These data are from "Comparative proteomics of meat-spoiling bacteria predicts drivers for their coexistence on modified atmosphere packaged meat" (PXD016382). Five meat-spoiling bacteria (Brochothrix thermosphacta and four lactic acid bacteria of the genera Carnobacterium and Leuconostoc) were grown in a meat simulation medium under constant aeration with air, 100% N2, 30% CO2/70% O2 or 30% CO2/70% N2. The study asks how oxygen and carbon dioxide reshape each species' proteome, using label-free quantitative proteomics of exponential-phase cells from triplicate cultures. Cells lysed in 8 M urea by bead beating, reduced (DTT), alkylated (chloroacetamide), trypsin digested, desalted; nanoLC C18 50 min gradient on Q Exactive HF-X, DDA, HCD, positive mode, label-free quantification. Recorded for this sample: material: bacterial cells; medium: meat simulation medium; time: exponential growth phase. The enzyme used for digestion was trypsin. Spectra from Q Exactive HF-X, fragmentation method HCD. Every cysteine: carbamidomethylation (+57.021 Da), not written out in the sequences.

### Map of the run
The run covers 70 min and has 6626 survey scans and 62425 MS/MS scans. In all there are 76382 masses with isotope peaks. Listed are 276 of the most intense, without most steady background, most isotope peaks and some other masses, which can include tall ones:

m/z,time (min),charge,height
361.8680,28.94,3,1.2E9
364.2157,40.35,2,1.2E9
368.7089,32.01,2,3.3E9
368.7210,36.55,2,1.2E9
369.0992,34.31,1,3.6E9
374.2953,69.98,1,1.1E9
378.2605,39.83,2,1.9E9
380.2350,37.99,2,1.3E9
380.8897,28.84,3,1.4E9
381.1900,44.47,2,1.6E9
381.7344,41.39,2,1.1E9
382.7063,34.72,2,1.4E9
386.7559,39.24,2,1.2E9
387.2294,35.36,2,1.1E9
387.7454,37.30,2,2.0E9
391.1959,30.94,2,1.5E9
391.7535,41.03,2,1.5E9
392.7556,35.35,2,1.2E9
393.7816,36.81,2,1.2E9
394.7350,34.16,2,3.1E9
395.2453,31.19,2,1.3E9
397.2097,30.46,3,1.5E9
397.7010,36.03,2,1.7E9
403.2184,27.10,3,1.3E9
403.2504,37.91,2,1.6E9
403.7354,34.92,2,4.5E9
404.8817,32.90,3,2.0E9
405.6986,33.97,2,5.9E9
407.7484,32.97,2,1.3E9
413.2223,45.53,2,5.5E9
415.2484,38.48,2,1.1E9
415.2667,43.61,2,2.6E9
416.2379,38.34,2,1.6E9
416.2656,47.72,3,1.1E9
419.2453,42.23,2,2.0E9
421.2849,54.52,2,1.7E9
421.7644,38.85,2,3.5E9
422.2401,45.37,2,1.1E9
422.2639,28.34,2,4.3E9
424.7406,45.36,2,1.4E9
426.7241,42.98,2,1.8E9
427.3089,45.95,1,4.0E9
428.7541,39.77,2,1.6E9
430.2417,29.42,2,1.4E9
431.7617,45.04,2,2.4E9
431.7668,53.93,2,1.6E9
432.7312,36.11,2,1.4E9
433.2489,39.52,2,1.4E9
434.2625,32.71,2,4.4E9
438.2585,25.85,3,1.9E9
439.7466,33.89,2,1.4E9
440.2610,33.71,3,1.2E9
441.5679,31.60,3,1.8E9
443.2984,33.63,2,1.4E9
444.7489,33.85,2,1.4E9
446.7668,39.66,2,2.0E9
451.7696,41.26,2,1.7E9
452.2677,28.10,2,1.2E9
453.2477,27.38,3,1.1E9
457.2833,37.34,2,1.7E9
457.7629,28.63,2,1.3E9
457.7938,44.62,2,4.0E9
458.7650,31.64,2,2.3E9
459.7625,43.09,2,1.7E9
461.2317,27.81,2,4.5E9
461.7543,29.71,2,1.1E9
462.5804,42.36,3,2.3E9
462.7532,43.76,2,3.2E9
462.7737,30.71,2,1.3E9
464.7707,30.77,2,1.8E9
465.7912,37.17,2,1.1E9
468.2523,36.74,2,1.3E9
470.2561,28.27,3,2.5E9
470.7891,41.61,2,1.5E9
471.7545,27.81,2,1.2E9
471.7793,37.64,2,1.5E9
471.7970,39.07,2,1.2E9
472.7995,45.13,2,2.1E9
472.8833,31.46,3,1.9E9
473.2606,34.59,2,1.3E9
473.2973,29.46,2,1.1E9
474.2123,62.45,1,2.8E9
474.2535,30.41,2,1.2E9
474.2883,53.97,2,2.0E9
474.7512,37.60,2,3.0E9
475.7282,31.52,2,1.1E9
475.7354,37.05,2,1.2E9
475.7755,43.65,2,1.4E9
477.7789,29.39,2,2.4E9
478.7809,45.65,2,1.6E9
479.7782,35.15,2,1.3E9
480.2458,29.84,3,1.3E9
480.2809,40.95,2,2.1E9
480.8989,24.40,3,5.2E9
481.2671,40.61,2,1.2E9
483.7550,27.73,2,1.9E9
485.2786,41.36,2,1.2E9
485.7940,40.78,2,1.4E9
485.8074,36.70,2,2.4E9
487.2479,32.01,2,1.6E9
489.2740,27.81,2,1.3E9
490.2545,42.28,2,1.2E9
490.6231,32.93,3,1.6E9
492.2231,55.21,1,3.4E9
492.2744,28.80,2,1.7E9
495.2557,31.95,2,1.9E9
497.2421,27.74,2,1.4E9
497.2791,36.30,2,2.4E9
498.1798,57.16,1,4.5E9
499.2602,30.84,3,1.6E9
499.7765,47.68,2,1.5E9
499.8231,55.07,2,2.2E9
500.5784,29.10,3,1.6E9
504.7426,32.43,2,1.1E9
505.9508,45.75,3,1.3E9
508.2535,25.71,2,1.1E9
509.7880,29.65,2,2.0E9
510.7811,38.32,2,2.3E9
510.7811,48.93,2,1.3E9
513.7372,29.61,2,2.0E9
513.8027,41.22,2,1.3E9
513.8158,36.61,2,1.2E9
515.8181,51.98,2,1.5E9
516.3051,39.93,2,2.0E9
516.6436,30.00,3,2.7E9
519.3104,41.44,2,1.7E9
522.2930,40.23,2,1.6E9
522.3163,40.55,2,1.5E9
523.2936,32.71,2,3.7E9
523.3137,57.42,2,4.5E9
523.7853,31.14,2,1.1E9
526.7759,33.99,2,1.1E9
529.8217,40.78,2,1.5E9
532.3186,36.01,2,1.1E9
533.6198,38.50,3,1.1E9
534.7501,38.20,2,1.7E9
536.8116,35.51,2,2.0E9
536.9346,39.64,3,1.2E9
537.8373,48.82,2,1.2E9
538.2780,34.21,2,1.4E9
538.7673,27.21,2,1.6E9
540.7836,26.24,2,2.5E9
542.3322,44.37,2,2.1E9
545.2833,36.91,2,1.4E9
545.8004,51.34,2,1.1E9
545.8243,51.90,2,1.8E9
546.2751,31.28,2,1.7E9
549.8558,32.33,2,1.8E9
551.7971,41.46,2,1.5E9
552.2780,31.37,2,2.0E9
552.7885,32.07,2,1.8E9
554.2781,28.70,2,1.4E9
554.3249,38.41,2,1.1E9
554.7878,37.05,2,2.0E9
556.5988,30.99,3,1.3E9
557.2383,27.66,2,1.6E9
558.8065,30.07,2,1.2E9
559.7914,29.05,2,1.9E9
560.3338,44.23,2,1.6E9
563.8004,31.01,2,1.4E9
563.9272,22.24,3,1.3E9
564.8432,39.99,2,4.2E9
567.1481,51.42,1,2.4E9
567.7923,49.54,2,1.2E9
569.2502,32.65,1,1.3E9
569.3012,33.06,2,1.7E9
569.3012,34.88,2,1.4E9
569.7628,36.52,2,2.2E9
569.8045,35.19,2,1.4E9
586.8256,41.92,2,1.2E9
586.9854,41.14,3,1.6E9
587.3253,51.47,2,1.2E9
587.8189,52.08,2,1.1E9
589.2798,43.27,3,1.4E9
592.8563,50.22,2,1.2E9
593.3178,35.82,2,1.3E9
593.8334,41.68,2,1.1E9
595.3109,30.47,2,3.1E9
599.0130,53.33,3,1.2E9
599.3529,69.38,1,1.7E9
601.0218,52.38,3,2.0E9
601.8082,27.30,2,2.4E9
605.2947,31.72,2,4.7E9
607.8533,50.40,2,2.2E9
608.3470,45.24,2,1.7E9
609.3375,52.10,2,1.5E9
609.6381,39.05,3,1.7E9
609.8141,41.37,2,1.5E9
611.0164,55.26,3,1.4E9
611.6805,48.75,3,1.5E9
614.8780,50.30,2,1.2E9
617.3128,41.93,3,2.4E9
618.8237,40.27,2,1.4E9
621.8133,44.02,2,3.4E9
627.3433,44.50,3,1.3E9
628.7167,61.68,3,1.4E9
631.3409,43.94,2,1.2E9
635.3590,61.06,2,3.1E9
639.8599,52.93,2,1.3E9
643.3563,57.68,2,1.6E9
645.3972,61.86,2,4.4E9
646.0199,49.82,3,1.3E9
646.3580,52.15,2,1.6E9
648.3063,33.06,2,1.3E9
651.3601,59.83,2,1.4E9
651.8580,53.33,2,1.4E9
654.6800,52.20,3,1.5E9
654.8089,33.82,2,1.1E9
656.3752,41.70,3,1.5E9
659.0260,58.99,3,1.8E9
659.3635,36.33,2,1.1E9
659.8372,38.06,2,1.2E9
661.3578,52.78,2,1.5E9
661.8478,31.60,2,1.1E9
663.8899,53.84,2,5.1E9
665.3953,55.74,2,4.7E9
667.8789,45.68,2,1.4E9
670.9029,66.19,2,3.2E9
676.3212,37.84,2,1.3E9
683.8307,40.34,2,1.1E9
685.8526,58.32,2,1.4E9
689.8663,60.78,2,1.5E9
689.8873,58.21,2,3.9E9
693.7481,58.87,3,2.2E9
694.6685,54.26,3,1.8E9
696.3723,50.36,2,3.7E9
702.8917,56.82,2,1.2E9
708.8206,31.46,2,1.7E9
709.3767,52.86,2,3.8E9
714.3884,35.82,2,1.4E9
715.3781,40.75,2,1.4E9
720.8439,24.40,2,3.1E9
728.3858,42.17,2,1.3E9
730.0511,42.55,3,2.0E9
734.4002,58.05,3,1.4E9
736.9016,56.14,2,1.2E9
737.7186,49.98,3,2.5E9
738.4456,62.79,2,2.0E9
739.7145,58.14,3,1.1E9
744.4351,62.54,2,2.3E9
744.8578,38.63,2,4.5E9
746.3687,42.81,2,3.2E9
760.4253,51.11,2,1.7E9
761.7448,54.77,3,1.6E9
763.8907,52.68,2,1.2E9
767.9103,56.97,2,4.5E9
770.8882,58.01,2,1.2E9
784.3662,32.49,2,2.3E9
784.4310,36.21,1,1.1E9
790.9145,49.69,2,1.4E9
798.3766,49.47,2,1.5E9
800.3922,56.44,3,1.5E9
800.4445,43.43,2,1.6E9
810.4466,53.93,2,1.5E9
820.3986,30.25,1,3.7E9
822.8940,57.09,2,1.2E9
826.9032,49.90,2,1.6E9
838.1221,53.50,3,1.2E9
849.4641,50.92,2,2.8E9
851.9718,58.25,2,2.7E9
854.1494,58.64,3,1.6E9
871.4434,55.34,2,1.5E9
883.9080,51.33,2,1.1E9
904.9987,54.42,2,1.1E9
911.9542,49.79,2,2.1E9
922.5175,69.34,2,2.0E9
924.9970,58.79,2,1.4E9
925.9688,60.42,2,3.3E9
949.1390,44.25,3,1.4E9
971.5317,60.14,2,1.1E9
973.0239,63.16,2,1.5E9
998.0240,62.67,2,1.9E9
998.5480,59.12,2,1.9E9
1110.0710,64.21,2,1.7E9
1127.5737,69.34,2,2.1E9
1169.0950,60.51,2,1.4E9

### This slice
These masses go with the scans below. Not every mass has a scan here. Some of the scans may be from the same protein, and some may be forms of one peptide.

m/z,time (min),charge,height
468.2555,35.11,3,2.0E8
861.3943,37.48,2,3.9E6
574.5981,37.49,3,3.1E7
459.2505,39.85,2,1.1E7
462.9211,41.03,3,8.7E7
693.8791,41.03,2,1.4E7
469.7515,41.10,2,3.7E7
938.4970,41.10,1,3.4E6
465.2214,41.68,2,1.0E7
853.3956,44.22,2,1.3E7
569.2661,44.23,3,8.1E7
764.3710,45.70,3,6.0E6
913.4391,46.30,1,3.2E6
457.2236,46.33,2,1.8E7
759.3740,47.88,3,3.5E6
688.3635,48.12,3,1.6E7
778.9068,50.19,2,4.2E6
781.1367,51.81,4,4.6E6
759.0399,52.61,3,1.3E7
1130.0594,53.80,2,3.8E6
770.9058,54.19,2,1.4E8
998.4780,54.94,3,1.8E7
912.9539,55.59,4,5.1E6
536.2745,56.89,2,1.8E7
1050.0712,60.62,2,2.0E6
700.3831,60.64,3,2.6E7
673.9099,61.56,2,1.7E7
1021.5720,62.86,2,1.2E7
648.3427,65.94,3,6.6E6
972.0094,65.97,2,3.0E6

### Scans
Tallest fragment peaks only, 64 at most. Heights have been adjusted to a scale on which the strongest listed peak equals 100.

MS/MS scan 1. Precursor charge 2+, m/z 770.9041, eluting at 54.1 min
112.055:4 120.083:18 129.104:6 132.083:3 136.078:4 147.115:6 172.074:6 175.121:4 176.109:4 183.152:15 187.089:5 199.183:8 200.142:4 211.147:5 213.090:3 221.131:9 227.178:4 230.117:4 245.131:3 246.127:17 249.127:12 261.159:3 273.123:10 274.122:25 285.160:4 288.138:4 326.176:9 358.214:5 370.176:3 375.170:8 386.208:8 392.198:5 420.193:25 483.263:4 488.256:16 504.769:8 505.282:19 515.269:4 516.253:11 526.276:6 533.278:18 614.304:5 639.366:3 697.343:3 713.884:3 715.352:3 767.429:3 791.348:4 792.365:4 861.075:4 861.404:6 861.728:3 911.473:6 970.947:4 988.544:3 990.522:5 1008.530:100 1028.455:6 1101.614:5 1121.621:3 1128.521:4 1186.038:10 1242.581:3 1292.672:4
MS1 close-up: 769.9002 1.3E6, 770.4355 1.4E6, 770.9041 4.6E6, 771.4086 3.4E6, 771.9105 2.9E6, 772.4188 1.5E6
First choice: FTGNIPGSGALMTFK
Est. probability: 99%
Could also be: none found
Labelled peaks: immonium F at 120.08; y1-H2O at 129.10; y1 at 147.12; internal-GN at 172.07; internal-IP-CO at 183.15; internal-IP at 211.15; a2 at 221.13; b2 at 249.13; internal-TGN at 273.12; internal-GNI at 285.16; b3-H2O at 288.14; internal-PGSGA at 370.18; internal-TGNI at 386.21; a4 at 392.20; b4 at 420.19; internal-PGSGAL at 483.26; y10++ at 504.77; a5 at 505.28; b5-H2O at 515.27; b5-NH3 at 516.25; y4 at 526.28; b5 at 533.28; y5 at 639.37; y7 at 767.43; y9 at 911.47; y10-H2O at 990.52; y10 at 1008.53; y11 at 1121.62; y13 at 1292.67

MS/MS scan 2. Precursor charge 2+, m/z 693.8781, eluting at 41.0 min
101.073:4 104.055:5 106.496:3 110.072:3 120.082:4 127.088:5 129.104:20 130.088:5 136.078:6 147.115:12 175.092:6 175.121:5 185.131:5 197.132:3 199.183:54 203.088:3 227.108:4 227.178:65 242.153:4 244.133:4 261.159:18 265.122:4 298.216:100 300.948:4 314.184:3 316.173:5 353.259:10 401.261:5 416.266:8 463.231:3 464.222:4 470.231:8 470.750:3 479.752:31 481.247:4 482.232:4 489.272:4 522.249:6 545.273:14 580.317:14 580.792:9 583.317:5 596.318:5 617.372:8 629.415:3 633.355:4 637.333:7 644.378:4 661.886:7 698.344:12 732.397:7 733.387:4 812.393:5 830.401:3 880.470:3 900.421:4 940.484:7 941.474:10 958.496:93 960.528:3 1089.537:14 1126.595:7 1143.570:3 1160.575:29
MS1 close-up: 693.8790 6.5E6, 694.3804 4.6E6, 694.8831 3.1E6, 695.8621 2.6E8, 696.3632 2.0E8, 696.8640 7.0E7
First choice: LLAMPEDKLDNK
Est. probability: 99%
Could also be: none found
Labelled peaks: immonium M at 104.06; y1-H2O at 129.10; y1-NH3 at 130.09; y1 at 147.12; internal-AM-CO at 175.09; internal-LA at 185.13; a2 at 199.18; internal-AM at 203.09; internal-PE at 227.11; b2 at 227.18; y2-NH3 at 244.13; y2 at 261.16; b3 at 298.22; internal-LAM at 316.17; internal-PEDK at 470.23; y8-H2O++ at 470.75; y8++ at 479.75; y4 at 489.27; y9++ at 545.27; y10++ at 580.79; internal-PEDKL at 583.32; y5 at 617.37; y11++ at 637.33; internal-PEDKLD at 698.34; y6 at 732.40; b8-H2O at 880.47; y8-H2O at 940.48; y8-NH3 at 941.47; y8 at 958.50; y9 at 1089.54; b10 at 1126.60; y10 at 1160.58

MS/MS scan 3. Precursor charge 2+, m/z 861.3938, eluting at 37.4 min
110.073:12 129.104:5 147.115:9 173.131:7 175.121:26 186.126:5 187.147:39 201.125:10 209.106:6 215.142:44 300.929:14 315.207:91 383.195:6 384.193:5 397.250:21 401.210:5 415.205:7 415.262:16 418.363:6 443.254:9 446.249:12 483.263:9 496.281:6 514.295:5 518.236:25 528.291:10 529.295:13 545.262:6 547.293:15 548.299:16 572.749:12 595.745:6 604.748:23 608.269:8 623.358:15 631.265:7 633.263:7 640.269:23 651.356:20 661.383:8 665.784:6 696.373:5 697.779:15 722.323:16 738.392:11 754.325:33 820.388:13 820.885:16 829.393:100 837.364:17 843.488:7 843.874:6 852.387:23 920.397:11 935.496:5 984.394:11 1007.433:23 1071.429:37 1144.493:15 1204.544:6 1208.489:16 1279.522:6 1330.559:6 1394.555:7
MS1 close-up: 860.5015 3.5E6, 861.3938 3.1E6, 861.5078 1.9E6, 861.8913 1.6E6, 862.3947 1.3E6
First choice: TILDAHSM[Oxidation]GFDNNDR
Est. probability: 99%
Could also be: none found
Labelled peaks: immonium H at 110.07; y1 at 175.12; a2 at 187.15; internal-AH at 209.11; b2 at 215.14; a4 at 415.26; b4 at 443.25; b5-H2O at 496.28; b5 at 514.30; y4 at 518.24; b10++ at 545.26; y10-CH4SO++ at 572.75; y10-H2O++ at 595.75; y10++ at 604.75; y11-CH4SO++ at 608.27; a6 at 623.36; y11-H2O++ at 631.27; y5 at 633.26; y11++ at 640.27; b6 at 651.36; y12-CH4SO++ at 665.78; y12++ at 697.78; y13-CH4SO++ at 722.32; b7 at 738.39; y13++ at 754.33; prec-CH4SO++ at 829.39; y7 at 837.36; prec-H2O++ at 852.39; y8-CH4SO at 920.40; y8 at 984.39; y9-CH4SO at 1007.43; y9 at 1071.43; y10-CH4SO at 1144.49; b11 at 1204.54; y10 at 1208.49; y11 at 1279.52; y12-CH4SO at 1330.56; y12 at 1394.56

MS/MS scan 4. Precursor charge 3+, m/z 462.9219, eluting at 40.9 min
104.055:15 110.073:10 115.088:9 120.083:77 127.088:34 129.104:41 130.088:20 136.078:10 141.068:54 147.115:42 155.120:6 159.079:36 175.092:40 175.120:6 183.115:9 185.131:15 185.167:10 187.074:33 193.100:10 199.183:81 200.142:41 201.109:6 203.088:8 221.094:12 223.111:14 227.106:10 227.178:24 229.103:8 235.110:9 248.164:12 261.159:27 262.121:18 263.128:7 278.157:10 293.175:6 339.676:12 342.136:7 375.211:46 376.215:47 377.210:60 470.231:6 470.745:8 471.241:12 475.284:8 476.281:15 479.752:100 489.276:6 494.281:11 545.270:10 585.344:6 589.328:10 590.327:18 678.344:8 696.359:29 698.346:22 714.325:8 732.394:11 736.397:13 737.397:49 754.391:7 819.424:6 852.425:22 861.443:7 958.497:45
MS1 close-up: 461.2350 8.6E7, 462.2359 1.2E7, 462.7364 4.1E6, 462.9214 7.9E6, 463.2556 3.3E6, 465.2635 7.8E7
Same neutral mass as scan 2, in a different charge state and at about the same time. The peaks in common include that scan's b2, y1, y2, y4, y6, y8, y8++ and y9++.
First choice: LLAMPEDKLDNK
Est. probability: 99%
Could also be: none found
Labelled peaks: immonium M at 104.06; y1-H2O at 129.10; y1-NH3 at 130.09; y1 at 147.12; a2 at 199.18; b2 at 227.18; y2 at 261.16; internal-PED at 342.14; internal-PEDK at 470.23; y8-H2O++ at 470.75; y8-NH3++ at 471.24; y8++ at 479.75; y4 at 489.28; y9++ at 545.27; internal-PEDKLD at 698.35; y6 at 732.39; y7 at 861.44; y8 at 958.50

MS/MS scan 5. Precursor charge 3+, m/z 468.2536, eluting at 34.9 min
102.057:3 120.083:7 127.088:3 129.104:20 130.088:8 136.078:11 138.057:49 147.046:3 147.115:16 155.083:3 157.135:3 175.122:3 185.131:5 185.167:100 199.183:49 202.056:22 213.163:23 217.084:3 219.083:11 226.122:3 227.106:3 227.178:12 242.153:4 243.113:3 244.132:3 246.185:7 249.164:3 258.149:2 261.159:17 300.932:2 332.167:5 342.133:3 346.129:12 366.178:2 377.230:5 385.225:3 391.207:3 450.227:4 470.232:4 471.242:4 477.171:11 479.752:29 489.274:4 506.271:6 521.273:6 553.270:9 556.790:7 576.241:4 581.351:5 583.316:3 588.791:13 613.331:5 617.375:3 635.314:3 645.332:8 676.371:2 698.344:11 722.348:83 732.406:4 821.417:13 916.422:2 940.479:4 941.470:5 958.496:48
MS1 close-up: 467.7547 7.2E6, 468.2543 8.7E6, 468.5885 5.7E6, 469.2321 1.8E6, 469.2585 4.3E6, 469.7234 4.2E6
Against scan 4, this peptide measures about 16.00 Da heavier. Shared peaks include that scan's b2, y1, y2, y4, y8 and y8++. Moved by the same mass, divided by the ion's charge: that scan's y9++ to 553.27.
First choice: LLAM[Oxidation]PEDKLDNK
Est. probability: 99%
Could also be: none found
Labelled peaks: immonium E at 102.06; y1-H2O at 129.10; y1-NH3 at 130.09; y1 at 147.12; a2 at 199.18; b2 at 227.18; y2-NH3 at 244.13; y2 at 261.16; internal-LAM[Oxidation] at 332.17; internal-PED at 342.13; internal-PEDK at 470.23; y8-NH3++ at 471.24; y8++ at 479.75; y4 at 489.27; y9-CH4SO++ at 521.27; y9++ at 553.27; y10-CH4SO++ at 556.79; internal-PEDKL at 583.32; y10++ at 588.79; y11-CH4SO++ at 613.33; y5 at 617.38; y11++ at 645.33; internal-PEDKLD at 698.34; y8-H2O at 940.48; y8-NH3 at 941.47; y8 at 958.50
Probably co-isolated: LVSEEMVK, charge 2, m/z 467.76; its peaks: b2 at 213.16; y2 at 246.19; y3 at 377.23; y4 at 506.27; y5 at 635.31; y6 at 722.35; y7 at 821.42

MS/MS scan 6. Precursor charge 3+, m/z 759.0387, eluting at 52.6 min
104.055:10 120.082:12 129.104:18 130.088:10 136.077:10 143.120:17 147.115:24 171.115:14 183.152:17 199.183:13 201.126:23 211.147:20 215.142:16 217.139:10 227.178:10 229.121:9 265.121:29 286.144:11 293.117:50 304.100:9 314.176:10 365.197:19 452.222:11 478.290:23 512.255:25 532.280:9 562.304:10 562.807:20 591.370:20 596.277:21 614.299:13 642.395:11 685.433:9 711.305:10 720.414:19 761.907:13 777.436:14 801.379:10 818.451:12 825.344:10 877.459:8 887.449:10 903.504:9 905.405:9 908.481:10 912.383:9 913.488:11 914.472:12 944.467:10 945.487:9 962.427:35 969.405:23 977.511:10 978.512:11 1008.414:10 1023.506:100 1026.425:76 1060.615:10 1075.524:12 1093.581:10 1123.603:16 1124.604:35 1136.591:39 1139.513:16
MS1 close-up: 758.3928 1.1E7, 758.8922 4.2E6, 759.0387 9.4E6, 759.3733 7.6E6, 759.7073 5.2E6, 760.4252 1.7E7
First choice: NIHIIEGMDILGGSNDGSGTM[Oxidation]K
Est. probability: 99%
Could also be: none found
Labelled peaks: immonium M at 104.06; y1-H2O at 129.10; y1-NH3 at 130.09; internal-LG-CO at 143.12; y1 at 147.12; internal-LG at 171.12; internal-II-CO at 199.18; internal-DI-CO at 201.13; internal-II at 227.18; internal-DI at 229.12; internal-GMD at 304.10; b3 at 365.20; y4 at 452.22; b9++ at 512.26; y6-CH4SO at 532.28; b5 at 591.37; y6 at 596.28; y7 at 711.31; b6 at 720.41; b7 at 777.44; y8 at 825.34; y10-CH4SO at 905.41; b8 at 908.48; y9 at 912.38; y11-CH4SO at 962.43; y10 at 969.41; y11-H2O at 1008.41; b9 at 1023.51; y11 at 1026.43; b10 at 1136.59; y12 at 1139.51

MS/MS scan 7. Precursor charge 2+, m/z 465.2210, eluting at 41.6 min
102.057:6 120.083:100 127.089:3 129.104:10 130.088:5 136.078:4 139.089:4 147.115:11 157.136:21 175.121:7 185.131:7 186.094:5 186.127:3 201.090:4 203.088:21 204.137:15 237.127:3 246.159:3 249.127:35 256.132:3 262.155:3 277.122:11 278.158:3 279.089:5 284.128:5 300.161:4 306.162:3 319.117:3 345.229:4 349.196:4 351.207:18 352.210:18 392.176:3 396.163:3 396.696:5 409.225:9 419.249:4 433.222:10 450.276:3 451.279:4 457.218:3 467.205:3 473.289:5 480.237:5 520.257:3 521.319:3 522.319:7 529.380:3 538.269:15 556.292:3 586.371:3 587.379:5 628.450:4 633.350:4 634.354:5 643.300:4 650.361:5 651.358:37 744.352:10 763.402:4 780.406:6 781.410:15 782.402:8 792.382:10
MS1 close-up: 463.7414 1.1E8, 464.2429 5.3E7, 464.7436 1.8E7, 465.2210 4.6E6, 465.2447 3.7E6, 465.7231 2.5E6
First choice: M[Oxidation]MLEFSR
Est. probability: 90%
Could also be: MM[Oxidation]LEFSR (5%)
Too few site-determining ions to place the modification firmly.
Labelled peaks (top candidate): immonium E at 102.06; immonium F at 120.08; y1 at 175.12; y2 at 262.16; b2 at 279.09; b3 at 392.18; y3 at 409.23; prec-CH4SO++ at 433.22; b4-CH4SO at 457.22; y4-H2O at 520.26; y4 at 538.27; y5-H2O at 633.35; y5 at 651.36; y6 at 782.40
Probably co-isolated: FEEAVFGK, charge 2, m/z 463.74; its peaks: y1 at 147.12; y2 at 204.14; b2 at 277.12; y3 at 351.21; y4 at 450.28; y5 at 521.32; y6 at 650.36

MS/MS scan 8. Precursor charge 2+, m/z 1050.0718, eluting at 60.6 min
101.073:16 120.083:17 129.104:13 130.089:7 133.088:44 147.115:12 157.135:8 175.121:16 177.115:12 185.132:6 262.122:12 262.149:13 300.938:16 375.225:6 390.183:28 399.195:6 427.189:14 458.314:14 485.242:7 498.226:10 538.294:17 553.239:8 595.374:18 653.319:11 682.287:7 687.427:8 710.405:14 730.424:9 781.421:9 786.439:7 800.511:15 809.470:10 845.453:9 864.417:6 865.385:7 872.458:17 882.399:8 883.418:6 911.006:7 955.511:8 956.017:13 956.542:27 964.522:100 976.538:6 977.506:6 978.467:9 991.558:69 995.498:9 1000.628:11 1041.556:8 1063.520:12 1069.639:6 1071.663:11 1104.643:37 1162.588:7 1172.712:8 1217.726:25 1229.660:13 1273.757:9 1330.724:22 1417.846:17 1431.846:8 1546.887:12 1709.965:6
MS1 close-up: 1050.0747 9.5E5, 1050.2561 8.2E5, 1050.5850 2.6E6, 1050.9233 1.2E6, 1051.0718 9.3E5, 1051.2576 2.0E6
First choice: FNQYESLILPLKDYLDK
Est. probability: 99%
Could also be: none found
Labelled peaks: immonium Q at 101.07; immonium F at 120.08; y1-H2O at 129.10; y1-NH3 at 130.09; y1 at 147.12; b2 at 262.12; y3 at 375.23; b3 at 390.18; y4 at 538.29; b4 at 553.24; y5 at 653.32; b5 at 682.29; internal-PLKDYL at 730.42; y6 at 781.42; b7-NH3 at 865.39; b7 at 882.40; y15-NH3++ at 911.01; y16++ at 976.54; b8-NH3 at 978.47; y8 at 991.56; b8 at 995.50; prec-NH3++ at 1041.56; y9 at 1104.64; y10 at 1217.73; y12 at 1417.85; y13 at 1546.89; y14 at 1709.97

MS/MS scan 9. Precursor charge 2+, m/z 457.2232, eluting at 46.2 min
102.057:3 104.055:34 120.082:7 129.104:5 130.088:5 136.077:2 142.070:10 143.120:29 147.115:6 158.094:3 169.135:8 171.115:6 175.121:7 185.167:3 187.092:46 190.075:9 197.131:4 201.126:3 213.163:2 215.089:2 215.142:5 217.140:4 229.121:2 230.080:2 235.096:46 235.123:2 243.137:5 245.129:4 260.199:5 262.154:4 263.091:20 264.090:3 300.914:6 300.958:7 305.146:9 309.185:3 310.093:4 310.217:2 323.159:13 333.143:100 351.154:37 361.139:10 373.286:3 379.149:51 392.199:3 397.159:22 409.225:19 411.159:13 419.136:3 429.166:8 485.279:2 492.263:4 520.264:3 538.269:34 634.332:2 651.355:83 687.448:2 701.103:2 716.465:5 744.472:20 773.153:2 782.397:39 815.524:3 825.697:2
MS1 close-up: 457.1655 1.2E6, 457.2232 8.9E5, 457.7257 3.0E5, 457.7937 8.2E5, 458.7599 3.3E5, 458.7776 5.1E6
Compared with scan 7, the neutral mass is about 16.00 Da lighter. Shared peaks include that scan's y1, y2, y3, y4, y5 and y6. Shifted by that mass: that scan's b2 to 263.09.
First choice: MMLEFSR
Est. probability: 99%
Could also be: none found
Labelled peaks: immonium E at 102.06; immonium M at 104.06; immonium F at 120.08; y1-NH3 at 158.09; y1 at 175.12; a2 at 235.10; y2-NH3 at 245.13; y2 at 262.15; b2 at 263.09; y3-NH3 at 392.20; y3 at 409.23; y4 at 538.27; y5-NH3 at 634.33; y5 at 651.36; y6 at 782.40

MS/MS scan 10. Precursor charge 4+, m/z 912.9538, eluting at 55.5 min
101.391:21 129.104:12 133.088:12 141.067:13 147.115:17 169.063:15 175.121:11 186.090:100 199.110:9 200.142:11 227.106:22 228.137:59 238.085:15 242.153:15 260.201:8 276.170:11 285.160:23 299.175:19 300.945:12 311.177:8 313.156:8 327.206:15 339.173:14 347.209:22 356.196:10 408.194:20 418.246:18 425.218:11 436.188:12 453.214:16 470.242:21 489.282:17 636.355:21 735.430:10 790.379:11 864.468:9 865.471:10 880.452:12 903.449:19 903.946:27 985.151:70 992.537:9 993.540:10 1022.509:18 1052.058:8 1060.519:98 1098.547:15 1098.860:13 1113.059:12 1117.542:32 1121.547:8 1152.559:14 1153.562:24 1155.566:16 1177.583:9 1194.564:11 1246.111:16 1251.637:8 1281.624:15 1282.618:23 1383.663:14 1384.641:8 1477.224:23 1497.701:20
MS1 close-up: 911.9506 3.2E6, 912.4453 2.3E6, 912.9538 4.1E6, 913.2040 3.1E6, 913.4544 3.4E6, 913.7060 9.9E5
First choice: ANLGNPEPFFAHESETNWQSFTVTNRGDELLK
Est. probability: 90%
Could also be: none found
Labelled peaks: y1-H2O at 129.10; y1 at 147.12; b2-NH3 at 169.06; b2 at 186.09; internal-PE-CO at 199.11; internal-PE at 227.11; y2 at 260.20; internal-NLG at 285.16; b3 at 299.18; b4-NH3 at 339.17; b4 at 356.20; b5-NH3 at 453.21; b5 at 470.24; y25+++ at 985.15; y27+++ at 1060.52; y28+++ at 1098.55; y19++ at 1113.06; y29+++ at 1117.54; y20++ at 1177.58; y21++ at 1246.11; y22++ at 1281.62; y25++ at 1477.22
Probably co-isolated: INVNTECQEVFAAATR, charge 2, m/z 911.95; its peaks: y1 at 175.12; b2 at 228.14; y2 at 276.17; b3 at 327.21; y3 at 347.21; y4 at 418.25; y5 at 489.28; y6 at 636.36; y8 at 864.47; y10 at 1152.56

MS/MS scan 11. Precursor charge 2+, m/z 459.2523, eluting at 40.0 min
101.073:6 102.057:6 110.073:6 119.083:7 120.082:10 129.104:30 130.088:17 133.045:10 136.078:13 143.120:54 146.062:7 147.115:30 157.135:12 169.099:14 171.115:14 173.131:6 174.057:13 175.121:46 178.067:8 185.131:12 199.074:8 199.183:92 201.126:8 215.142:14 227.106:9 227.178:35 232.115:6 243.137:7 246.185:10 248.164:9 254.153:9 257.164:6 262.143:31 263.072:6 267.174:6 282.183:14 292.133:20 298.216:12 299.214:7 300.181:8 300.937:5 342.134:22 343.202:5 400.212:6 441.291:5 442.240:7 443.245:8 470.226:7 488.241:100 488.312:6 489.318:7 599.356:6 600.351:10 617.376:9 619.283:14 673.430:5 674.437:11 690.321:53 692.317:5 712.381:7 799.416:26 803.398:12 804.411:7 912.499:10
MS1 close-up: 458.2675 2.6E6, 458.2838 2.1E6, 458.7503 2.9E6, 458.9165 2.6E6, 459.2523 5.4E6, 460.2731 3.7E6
First choice: LLAMPEDK as its M+1 isotope
Est. probability: 99%
Could also be: none found
Labelled peaks: immonium E at 102.06; y1-H2O at 129.10; y1-NH3 at 130.09; y1 at 147.12; internal-LA-CO at 157.14; internal-LA at 185.13; a2 at 199.18; internal-PE at 227.11; b2 at 227.18; y2 at 262.14; b3 at 298.22; internal-PED at 342.13; y4-H2O at 470.23; y4 at 488.24; y5 at 619.28; y6 at 690.32

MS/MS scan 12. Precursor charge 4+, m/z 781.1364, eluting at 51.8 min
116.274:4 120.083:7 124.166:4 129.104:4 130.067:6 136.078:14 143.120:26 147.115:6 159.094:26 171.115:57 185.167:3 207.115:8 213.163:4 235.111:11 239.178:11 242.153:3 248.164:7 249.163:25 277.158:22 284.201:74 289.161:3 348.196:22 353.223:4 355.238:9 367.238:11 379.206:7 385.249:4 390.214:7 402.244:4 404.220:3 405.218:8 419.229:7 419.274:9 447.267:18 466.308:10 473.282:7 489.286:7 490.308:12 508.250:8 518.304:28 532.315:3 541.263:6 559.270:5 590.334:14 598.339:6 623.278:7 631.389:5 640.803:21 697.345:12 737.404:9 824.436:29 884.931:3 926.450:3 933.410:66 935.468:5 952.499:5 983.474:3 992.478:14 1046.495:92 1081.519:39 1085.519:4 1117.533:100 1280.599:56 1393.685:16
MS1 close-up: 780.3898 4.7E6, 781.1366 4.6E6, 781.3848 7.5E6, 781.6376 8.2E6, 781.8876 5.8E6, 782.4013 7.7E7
First choice: KANLGNPEPFFAHESETNWQSFTVTNR
Est. probability: 90%
Could also be: none found
Labelled peaks: immonium F at 120.08; immonium W at 159.09; b7++ at 348.20; y3 at 390.21; y4 at 489.29; y5 at 590.33; b6 at 598.34; y6 at 737.40; b8 at 824.44; b16++ at 884.93; b17-H2O++ at 926.45; y8-NH3 at 935.47; y8 at 952.50; b18-H2O++ at 983.47; b18++ at 992.48; b19++ at 1085.52

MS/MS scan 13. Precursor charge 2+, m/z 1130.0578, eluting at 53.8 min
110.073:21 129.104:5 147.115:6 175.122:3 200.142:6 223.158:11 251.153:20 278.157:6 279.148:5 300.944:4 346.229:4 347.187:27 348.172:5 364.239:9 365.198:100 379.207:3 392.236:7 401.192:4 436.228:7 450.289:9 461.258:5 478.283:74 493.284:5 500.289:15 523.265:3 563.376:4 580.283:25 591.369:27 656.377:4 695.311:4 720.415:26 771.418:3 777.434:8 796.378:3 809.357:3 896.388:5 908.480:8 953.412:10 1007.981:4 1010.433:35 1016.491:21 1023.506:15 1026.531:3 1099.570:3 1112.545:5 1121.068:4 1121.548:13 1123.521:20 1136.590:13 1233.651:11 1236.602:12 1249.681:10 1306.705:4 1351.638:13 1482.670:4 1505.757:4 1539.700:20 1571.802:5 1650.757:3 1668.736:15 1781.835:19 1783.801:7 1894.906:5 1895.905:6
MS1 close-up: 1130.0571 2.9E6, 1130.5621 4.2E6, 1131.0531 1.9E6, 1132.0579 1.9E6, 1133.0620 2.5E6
Against scan 6, this peptide measures about 15.99 Da lighter. The peaks in common include that scan's b3, b5, b6, b7, b8, b9, b10 and y1. Shifted by that mass: that scan's y4 to 436.23, y6 to 580.28, y7 to 695.31, y8 to 809.36, y9 to 896.39.
First choice: NIHIIEGMDILGGSNDGSGTMK
Est. probability: 99%
Could also be: none found
Labelled peaks: immonium H at 110.07; y1-H2O at 129.10; y1 at 147.12; a2 at 200.14; internal-IH-CO at 223.16; internal-IH at 251.15; y2 at 278.16; b3-H2O at 347.19; b3-NH3 at 348.17; internal-IHI at 364.24; b3 at 365.20; y3 at 379.21; y4 at 436.23; a4 at 450.29; b4-NH3 at 461.26; b4 at 478.28; internal-HIIE at 493.28; y5 at 523.27; a5 at 563.38; y6 at 580.28; b5 at 591.37; y7 at 695.31; b6 at 720.42; b7 at 777.43; y8 at 809.36; y9 at 896.39; b8 at 908.48; y10 at 953.41; y20-NH3++ at 1007.98; y11 at 1010.43; y20++ at 1016.49; b9 at 1023.51; prec-NH3++ at 1121.55; y12 at 1123.52; b10 at 1136.59; y13 at 1236.60; b11 at 1249.68; b12 at 1306.71; y14 at 1351.64; y15 at 1482.67; y16 at 1539.70; y17 at 1668.74; y18 at 1781.84; y19 at 1894.91; y19 13C at 1895.91

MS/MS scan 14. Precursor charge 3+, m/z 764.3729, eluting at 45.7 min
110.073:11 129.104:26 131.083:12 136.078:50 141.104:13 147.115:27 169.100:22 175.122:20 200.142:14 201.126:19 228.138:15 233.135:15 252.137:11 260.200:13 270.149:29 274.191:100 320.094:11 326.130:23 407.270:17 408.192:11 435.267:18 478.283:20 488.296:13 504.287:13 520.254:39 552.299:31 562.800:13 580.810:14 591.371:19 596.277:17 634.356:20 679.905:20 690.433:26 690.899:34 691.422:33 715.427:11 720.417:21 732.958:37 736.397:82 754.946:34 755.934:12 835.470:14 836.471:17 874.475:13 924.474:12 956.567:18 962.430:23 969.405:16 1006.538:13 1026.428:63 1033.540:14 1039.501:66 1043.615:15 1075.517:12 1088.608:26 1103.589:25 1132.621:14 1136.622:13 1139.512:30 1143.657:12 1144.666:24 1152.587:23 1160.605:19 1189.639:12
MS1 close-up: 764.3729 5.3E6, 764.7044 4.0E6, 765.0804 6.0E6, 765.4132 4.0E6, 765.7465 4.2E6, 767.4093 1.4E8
Relative to scan 6, this peptide measures about 16.00 Da heavier. Recurring here: that scan's b5, b6, y1, y6, y10, y11 and y12. Shifted by that mass, divided by the ion's charge: that scan's b8 to 924.47, b9 to 1039.50, b9++ to 520.25, b10 to 1152.59.
First choice: NIHIIEGM[Oxidation]DILGGSNDGSGTM[Oxidation]K
Est. probability: 99%
Could also be: none found
Labelled peaks: immonium H at 110.07; y1-H2O at 129.10; y1 at 147.12; a2 at 200.14; b2 at 228.14; internal-GM[Oxidation]D at 320.09; b4 at 478.28; b9++ at 520.25; b5 at 591.37; y6 at 596.28; b6 at 720.42; b8 at 924.47; y11-CH4SO at 962.43; y10 at 969.41; y11 at 1026.43; b9 at 1039.50; y12-CH4SO at 1075.52; y12 at 1139.51; b10 at 1152.59
Probably co-isolated: SAYSTGKPALGVGPGNVPSYIEK, charge 3, m/z 764.74; its peaks: y6 at 736.40; y7 at 835.47; y9 at 1006.54; b11 at 1033.54; y10 at 1103.59; b12 at 1132.62; y11 at 1160.61; b13 at 1189.64

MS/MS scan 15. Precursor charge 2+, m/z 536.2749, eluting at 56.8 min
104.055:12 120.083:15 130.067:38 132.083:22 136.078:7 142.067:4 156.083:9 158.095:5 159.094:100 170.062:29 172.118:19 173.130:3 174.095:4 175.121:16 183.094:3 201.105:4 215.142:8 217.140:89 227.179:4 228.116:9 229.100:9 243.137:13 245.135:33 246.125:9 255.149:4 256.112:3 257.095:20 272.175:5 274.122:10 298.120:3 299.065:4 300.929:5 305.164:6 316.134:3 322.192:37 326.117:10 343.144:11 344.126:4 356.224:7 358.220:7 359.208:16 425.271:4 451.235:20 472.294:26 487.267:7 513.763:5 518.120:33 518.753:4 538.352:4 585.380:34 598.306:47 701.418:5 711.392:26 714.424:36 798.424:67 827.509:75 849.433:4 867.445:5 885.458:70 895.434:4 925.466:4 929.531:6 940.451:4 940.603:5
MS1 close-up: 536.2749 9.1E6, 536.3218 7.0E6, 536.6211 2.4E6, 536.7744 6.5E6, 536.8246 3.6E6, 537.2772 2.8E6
First choice: WSSLFEFR
Est. probability: 99%
Could also be: none found
Labelled peaks: immonium F at 120.08; y1-NH3 at 158.10; immonium W at 159.09; y1 at 175.12; a2 at 246.13; b2-H2O at 256.11; b2 at 274.12; y2-NH3 at 305.16; y2 at 322.19; b3-H2O at 343.14; y3 at 451.24; y4 at 598.31; y5 at 711.39; y6 at 798.42; y7-H2O at 867.45; y7 at 885.46
Probably co-isolated: MILEILSPR, charge 2, m/z 536.32; its peaks: b2 at 245.14; y2 at 272.18; b3 at 358.22; y3 at 359.21; y4 at 472.29; b4 at 487.27; y5 at 585.38; y6 at 714.42; y7 at 827.51

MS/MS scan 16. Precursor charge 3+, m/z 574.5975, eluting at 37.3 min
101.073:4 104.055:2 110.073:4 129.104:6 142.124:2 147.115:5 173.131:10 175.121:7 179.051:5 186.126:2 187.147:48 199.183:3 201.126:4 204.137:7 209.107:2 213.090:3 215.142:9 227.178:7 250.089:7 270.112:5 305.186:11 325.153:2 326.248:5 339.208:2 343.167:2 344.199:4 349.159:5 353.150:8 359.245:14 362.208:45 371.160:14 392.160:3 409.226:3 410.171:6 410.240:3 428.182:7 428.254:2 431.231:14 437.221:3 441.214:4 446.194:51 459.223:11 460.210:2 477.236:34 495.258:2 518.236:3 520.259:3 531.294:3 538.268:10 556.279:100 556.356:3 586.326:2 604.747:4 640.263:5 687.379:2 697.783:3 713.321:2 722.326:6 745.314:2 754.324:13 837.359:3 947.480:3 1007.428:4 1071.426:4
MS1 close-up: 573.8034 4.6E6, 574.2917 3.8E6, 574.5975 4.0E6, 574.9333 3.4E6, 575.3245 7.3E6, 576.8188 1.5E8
Same neutral mass as scan 3, at another charge and at about the same time. Recurring here: scan 3's y1, y4, y7, y9, y10++, y11++, y12++ and y13++.
First choice: TILDAHSM[Oxidation]GFDNNDR
Est. probability: 99%
Could also be: none found
Labelled peaks: immonium M at 104.06; immonium H at 110.07; y1 at 175.12; a2 at 187.15; b2 at 215.14; y7-H2O++ at 410.17; y4 at 518.24; y10++ at 604.75; y11++ at 640.26; y12++ at 697.78; y13-CH4SO++ at 722.33; y13-H2O++ at 745.31; y13++ at 754.32; y7 at 837.36; y9-CH4SO at 1007.43; y9 at 1071.43

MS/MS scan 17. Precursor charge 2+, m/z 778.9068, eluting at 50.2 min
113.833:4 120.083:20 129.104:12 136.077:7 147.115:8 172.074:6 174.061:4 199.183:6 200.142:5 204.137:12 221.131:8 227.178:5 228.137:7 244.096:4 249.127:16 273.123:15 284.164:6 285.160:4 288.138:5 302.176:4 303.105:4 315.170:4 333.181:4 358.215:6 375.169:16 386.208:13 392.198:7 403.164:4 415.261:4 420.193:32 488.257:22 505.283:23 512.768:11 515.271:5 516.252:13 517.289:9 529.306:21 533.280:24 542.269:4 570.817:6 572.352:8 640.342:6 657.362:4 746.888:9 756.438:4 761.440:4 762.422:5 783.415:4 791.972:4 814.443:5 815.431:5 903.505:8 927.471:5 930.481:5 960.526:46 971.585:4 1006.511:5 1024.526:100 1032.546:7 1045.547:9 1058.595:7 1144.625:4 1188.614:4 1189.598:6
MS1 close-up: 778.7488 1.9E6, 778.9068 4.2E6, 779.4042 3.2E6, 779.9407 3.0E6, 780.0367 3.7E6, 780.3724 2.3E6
Relative to scan 1, this peptide measures about 16.01 Da heavier. Shared peaks include that scan's b2, b4, b5 and y1. Shifted by that mass, divided by the ion's charge: that scan's y4 to 542.27, y9 to 927.47, y10 to 1024.53, y10++ to 512.77.
First choice: FTGNIPGSGALM[Oxidation]TFK
Est. probability: 99%
Could also be: none found
Labelled peaks: immonium F at 120.08; y1-H2O at 129.10; y1 at 147.12; internal-GN at 172.07; internal-NI-CO at 200.14; a2 at 221.13; internal-NI at 228.14; b2 at 249.13; internal-TGN at 273.12; internal-GNI at 285.16; b3-H2O at 288.14; internal-TGNI at 386.21; a4 at 392.20; b4-NH3 at 403.16; b4 at 420.19; a5 at 505.28; y10++ at 512.77; b5-H2O at 515.27; b5-NH3 at 516.25; b5 at 533.28; y4 at 542.27; y7 at 783.42; y9 at 927.47; y10-CH4SO at 960.53; y10-H2O at 1006.51; y10 at 1024.53
Probably co-isolated: KLVEENTPYNIEFVQPVEGK, charge 3, m/z 778.42; its peaks: y2 at 204.14; y3 at 333.18; y5 at 529.31; y6 at 657.36; y7 at 756.44; b7 at 814.44; y8 at 903.51; y9 at 1032.55

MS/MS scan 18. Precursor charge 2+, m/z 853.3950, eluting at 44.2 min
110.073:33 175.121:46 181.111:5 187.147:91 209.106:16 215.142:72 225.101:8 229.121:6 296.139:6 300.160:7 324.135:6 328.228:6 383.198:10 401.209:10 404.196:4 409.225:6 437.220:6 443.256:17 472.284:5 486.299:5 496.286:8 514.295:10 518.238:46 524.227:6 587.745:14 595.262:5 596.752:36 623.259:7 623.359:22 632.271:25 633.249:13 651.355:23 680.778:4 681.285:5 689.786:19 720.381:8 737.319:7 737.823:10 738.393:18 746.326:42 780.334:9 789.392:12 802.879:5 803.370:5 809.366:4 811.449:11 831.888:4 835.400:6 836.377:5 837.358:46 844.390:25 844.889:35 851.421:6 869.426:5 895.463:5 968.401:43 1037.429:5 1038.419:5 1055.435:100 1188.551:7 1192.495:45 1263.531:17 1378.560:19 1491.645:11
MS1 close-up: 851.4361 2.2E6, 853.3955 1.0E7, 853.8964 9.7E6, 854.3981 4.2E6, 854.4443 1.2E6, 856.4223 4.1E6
Against scan 16, the neutral mass is about 16.00 Da lighter. Recurring here: scan 16's b2, y1, y4 and y7. Moved by the same mass, divided by the ion's charge: that scan's y9 to 1055.44, y10++ to 596.75, y11++ to 632.27, y12++ to 689.79, y13++ to 746.33.
First choice: TILDAHSMGFDNNDR
Est. probability: 99%
Could also be: none found
Labelled peaks: immonium H at 110.07; y1 at 175.12; internal-AH-CO at 181.11; a2 at 187.15; internal-AH at 209.11; b2 at 215.14; internal-HS at 225.10; internal-LD at 229.12; internal-AHS at 296.14; internal-LDA at 300.16; internal-DAH at 324.14; b3 at 328.23; y3 at 404.20; internal-LDAH at 437.22; b4 at 443.26; a5 at 486.30; b5-H2O at 496.29; b5 at 514.30; y4 at 518.24; y10-H2O++ at 587.75; y10++ at 596.75; y11-H2O++ at 623.26; a6 at 623.36; y11++ at 632.27; b6 at 651.36; y12-H2O++ at 680.78; y12-H2O++ 13C at 681.29; y12++ at 689.79; b7-H2O at 720.38; y13-H2O++ at 737.32; y13-H2O++ 13C at 737.82; b7 at 738.39; y13++ at 746.33; y6 at 780.33; y7 at 837.36; prec-H2O++ at 844.39; prec-NH3++ at 844.89; b8-H2O at 851.42; b8 at 869.43; y8 at 968.40; y9-H2O at 1037.43; y9 at 1055.44; b11 at 1188.55; y10 at 1192.50; y11 at 1263.53; y12 at 1378.56; y13 at 1491.65

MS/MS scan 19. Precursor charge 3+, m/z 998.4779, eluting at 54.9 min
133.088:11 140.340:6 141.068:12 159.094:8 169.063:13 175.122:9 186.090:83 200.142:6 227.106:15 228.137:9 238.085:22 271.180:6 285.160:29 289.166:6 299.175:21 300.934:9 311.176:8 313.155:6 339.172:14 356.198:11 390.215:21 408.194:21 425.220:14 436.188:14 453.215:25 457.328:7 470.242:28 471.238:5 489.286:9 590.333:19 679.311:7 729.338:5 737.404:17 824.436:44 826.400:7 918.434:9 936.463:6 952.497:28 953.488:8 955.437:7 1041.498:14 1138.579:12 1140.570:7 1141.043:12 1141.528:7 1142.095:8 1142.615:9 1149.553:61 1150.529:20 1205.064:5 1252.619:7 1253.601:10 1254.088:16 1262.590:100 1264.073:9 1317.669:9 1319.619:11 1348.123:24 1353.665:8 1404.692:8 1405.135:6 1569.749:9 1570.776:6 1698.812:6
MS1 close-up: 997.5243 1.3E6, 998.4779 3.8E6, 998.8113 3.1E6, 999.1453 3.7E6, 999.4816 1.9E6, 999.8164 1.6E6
Compared with scan 12, the neutral mass is about 128.10 Da lighter. Recurring here: scan 12's y3, y4, y5, y6 and y8. Moved by the same mass: scan 12's b6 to 470.24 (b5 here).
First choice: ANLGNPEPFFAHESETNWQSFTVTNR
Est. probability: 99%
Could also be: none found
Labelled peaks: immonium W at 159.09; b2-NH3 at 169.06; y1 at 175.12; b2 at 186.09; internal-NL-CO at 200.14; internal-PE at 227.11; internal-NL at 228.14; a3 at 271.18; internal-NLG at 285.16; y2 at 289.17; b3 at 299.18; b4-NH3 at 339.17; b4 at 356.20; y3 at 390.22; b5-NH3 at 453.22; b5 at 470.24; y4 at 489.29; y5 at 590.33; b7-NH3 at 679.31; y6 at 737.40; y7 at 824.44; y15++ at 918.43; y8 at 952.50; y9 at 1138.58; b11-H2O at 1140.57; y19-NH3++ at 1141.04; y19++ at 1149.55; y20-H2O++ at 1205.06; y10 at 1252.62; y21-H2O++ at 1253.60; y21-NH3++ at 1254.09; y21++ at 1262.59; y22++ at 1319.62; y23++ at 1348.12; y11 at 1353.67; y13 at 1569.75

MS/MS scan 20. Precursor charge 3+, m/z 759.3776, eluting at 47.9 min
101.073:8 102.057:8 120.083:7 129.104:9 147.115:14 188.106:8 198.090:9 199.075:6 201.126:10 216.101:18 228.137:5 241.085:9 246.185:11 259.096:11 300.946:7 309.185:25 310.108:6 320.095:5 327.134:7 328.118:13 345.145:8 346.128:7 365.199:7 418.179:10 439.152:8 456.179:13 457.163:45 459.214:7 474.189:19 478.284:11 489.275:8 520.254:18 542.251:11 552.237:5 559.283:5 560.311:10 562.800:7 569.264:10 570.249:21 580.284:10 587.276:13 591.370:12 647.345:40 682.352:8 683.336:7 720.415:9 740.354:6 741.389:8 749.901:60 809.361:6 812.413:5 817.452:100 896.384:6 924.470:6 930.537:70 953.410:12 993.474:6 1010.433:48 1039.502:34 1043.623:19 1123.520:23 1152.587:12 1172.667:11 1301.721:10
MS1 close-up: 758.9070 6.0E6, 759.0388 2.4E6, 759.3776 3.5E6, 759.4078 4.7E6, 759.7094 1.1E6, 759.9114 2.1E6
First choice: NIHIIEGM[Oxidation]DILGGSNDGSGTMK as its M+1 isotope
Est. probability: 99%
Could also be: none found
Labelled peaks: immonium E at 102.06; y1-H2O at 129.10; y1 at 147.12; b2 at 228.14; internal-GM[Oxidation]D at 320.10; b3 at 365.20; b4 at 478.28; b9++ at 520.25; y6 at 580.28; b5 at 591.37; b6 at 720.42; y8 at 809.36; y9 at 896.38; b8 at 924.47; y10 at 953.41; y11 at 1010.43; b9 at 1039.50; y12 at 1123.52; b10 at 1152.59

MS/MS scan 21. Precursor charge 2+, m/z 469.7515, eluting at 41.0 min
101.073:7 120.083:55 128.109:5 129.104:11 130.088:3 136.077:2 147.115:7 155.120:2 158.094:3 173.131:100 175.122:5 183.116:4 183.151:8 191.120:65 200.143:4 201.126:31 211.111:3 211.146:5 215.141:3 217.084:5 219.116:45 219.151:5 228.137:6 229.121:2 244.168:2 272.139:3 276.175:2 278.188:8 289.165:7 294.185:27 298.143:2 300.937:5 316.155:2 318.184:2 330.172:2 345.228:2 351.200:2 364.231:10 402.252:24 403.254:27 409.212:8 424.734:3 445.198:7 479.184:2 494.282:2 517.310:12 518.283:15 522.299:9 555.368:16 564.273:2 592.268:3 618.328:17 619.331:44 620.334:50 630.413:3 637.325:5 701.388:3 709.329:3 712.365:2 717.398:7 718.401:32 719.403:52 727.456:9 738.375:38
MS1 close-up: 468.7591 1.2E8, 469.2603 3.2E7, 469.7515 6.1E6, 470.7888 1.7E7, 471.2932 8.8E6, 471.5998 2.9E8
First choice: TVTDIDFK
Est. probability: 99%
Could also be: none found
Labelled peaks: immonium F at 120.08; y1-H2O at 129.10; y1-NH3 at 130.09; y1 at 147.12; a2 at 173.13; b2-H2O at 183.12; b2 at 201.13; y2-H2O at 276.18; y2 at 294.19; internal-VTD-H2O at 298.14; internal-VTD at 316.16; internal-TDI at 330.17; y3 at 409.21; internal-TDID at 445.20; y4 at 522.30; y5 at 637.33; y6 at 738.38

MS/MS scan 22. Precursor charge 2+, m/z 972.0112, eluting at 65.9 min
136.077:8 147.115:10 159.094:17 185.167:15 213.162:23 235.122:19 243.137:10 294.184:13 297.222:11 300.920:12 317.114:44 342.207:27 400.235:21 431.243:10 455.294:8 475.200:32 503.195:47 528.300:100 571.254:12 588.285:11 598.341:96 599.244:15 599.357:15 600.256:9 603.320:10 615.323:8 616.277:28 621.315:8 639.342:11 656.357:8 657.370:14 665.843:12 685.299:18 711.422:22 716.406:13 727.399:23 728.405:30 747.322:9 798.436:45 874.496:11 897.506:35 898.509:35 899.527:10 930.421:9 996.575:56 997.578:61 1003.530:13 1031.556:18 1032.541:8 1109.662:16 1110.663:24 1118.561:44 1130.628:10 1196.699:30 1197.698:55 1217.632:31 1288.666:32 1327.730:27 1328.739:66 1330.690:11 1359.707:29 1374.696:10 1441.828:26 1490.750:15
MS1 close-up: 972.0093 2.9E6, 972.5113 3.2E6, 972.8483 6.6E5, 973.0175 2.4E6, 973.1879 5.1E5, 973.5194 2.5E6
First choice: DSNWLMSIVVAAQPHFK
Est. probability: 99%
Could also be: none found
Labelled peaks: y1 at 147.12; immonium W at 159.09; y2 at 294.18; b3 at 317.11; y3 at 431.24; a4 at 475.20; b4 at 503.20; y4 at 528.30; a5 at 588.29; b5 at 616.28; y5 at 656.36; y6 at 727.40; b6 at 747.32; y7 at 798.44; y8 at 897.51; y8 13C at 898.51; b8-NH3 at 930.42; y9 at 996.58; y9 13C at 997.58; y10 at 1109.66; y11 at 1196.70; y12 at 1327.73
Probably co-isolated: EQMVQRPLNYAIVDEVDSILIDEAR, charge 3, m/z 972.85; its peaks: y5 at 603.32; y6 at 716.41; y9 at 1031.56; y12 at 1374.70

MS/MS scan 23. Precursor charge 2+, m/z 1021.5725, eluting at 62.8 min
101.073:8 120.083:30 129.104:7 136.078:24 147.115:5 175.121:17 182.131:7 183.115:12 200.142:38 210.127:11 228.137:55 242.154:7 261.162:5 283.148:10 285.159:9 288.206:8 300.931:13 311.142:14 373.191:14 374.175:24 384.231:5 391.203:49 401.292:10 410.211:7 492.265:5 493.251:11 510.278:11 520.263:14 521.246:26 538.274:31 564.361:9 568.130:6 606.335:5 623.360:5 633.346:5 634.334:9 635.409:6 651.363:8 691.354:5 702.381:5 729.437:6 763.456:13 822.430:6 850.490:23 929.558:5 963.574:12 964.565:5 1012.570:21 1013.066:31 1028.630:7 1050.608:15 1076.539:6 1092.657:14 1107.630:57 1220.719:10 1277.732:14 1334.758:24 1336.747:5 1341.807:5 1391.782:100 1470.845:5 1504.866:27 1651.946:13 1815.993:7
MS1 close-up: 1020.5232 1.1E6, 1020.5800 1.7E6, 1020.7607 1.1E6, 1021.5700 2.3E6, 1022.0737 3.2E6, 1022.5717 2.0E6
First choice: QVYFIGGGIGSLSGAAYLIR
Est. probability: 99%
Could also be: none found
Labelled peaks: a1 at 101.07; immonium F at 120.08; immonium Y at 136.08; y1 at 175.12; a2 at 200.14; b2-H2O at 210.13; b2 at 228.14; internal-FI at 261.16; internal-YF-CO at 283.15; internal-IGGG at 285.16; y2 at 288.21; internal-YF at 311.14; b3-H2O at 373.19; b3-NH3 at 374.18; b3 at 391.20; y3 at 401.29; internal-VYF at 410.21; a4 at 510.28; b4-H2O at 520.26; b4-NH3 at 521.25; b4 at 538.27; y4 at 564.36; a5 at 623.36; b5-H2O at 633.35; b5-NH3 at 634.33; b5 at 651.36; b6-NH3 at 691.35; y7 at 763.46; b8 at 822.43; y8 at 850.49; y9 at 963.57; prec-H2O++ at 1012.57; prec-NH3++ at 1013.07; y10 at 1050.61; y11 at 1107.63; y12 at 1220.72; y13 at 1277.73; y14 at 1334.76; y15 at 1391.78; y16 at 1504.87; y17 at 1651.95

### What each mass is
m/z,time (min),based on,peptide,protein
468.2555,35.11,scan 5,LLAM[Oxidation]PEDKLDNK,Oleate hydratase (A0AAW9K542)
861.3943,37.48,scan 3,TILDAHSM[Oxidation]GFDNNDR,Oleate hydratase (A0AAW9K542)
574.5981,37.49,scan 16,TILDAHSM[Oxidation]GFDNNDR,Oleate hydratase (A0AAW9K542)
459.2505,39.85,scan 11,LLAMPEDK as its M+1 isotope,Oleate hydratase (A0AAW9K542)
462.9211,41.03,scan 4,LLAMPEDKLDNK,Oleate hydratase (A0AAW9K542)
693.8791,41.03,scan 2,LLAMPEDKLDNK,Oleate hydratase (A0AAW9K542)
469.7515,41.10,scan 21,TVTDIDFK,Oleate hydratase (A0AAW9K542)
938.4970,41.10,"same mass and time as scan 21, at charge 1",TVTDIDFK,Oleate hydratase (A0AAW9K542)
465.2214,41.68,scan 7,M[Oxidation]MLEFSR (site uncertain),Oleate hydratase (A0AAW9K542)
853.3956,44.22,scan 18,TILDAHSMGFDNNDR,Oleate hydratase (A0AAW9K542)
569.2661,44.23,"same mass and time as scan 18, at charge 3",TILDAHSMGFDNNDR,Oleate hydratase (A0AAW9K542)
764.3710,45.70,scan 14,NIHIIEGM[Oxidation]DILGGSNDGSGTM[Oxidation]K,Oleate hydratase (A0AAW9K542)
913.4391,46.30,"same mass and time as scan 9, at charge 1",MMLEFSR,Oleate hydratase (A0AAW9K542)
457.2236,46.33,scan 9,MMLEFSR,Oleate hydratase (A0AAW9K542)
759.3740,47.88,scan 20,NIHIIEGM[Oxidation]DILGGSNDGSGTMK as its M+1 isotope,Oleate hydratase (A0AAW9K542)
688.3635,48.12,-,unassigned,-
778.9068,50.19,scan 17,FTGNIPGSGALM[Oxidation]TFK,Oleate hydratase (A0AAW9K542)
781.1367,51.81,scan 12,KANLGNPEPFFAHESETNWQSFTVTNR,Oleate hydratase (A0AAW9K542)
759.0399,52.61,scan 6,NIHIIEGMDILGGSNDGSGTM[Oxidation]K,Oleate hydratase (A0AAW9K542)
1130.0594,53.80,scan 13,NIHIIEGMDILGGSNDGSGTMK,Oleate hydratase (A0AAW9K542)
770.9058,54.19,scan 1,FTGNIPGSGALMTFK,Oleate hydratase (A0AAW9K542)
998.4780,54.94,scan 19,ANLGNPEPFFAHESETNWQSFTVTNR,Oleate hydratase (A0AAW9K542)
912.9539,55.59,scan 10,ANLGNPEPFFAHESETNWQSFTVTNRGDELLK,Oleate hydratase (A0AAW9K542)
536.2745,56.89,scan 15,WSSLFEFR,Oleate hydratase (A0AAW9K542)
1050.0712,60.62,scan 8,FNQYESLILPLKDYLDK,Oleate hydratase (A0AAW9K542)
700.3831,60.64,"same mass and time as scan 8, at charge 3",FNQYESLILPLKDYLDK,Oleate hydratase (A0AAW9K542)
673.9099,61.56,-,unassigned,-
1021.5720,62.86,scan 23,QVYFIGGGIGSLSGAAYLIR,Oleate hydratase (A0AAW9K542)
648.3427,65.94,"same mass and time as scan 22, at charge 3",DSNWLMSIVVAAQPHFK,Oleate hydratase (A0AAW9K542)
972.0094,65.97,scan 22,DSNWLMSIVVAAQPHFK,Oleate hydratase (A0AAW9K542)

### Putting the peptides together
- Scans 1, 2, 3, 4, 5, 6, 7, 8, 9, 10, 11, 12, 13, 14, 15, 16, 17, 18, 19, 20, 21, 22 and 23: 14 peptides of Oleate hydratase (RAK27_11635, A0AAW9K542). These scans cover residues 50-69, 77-98, 159-173, 179-190, 218-225, 231-237, 249-265, 275-282, 348-380 and 385-416 of its 566 residues.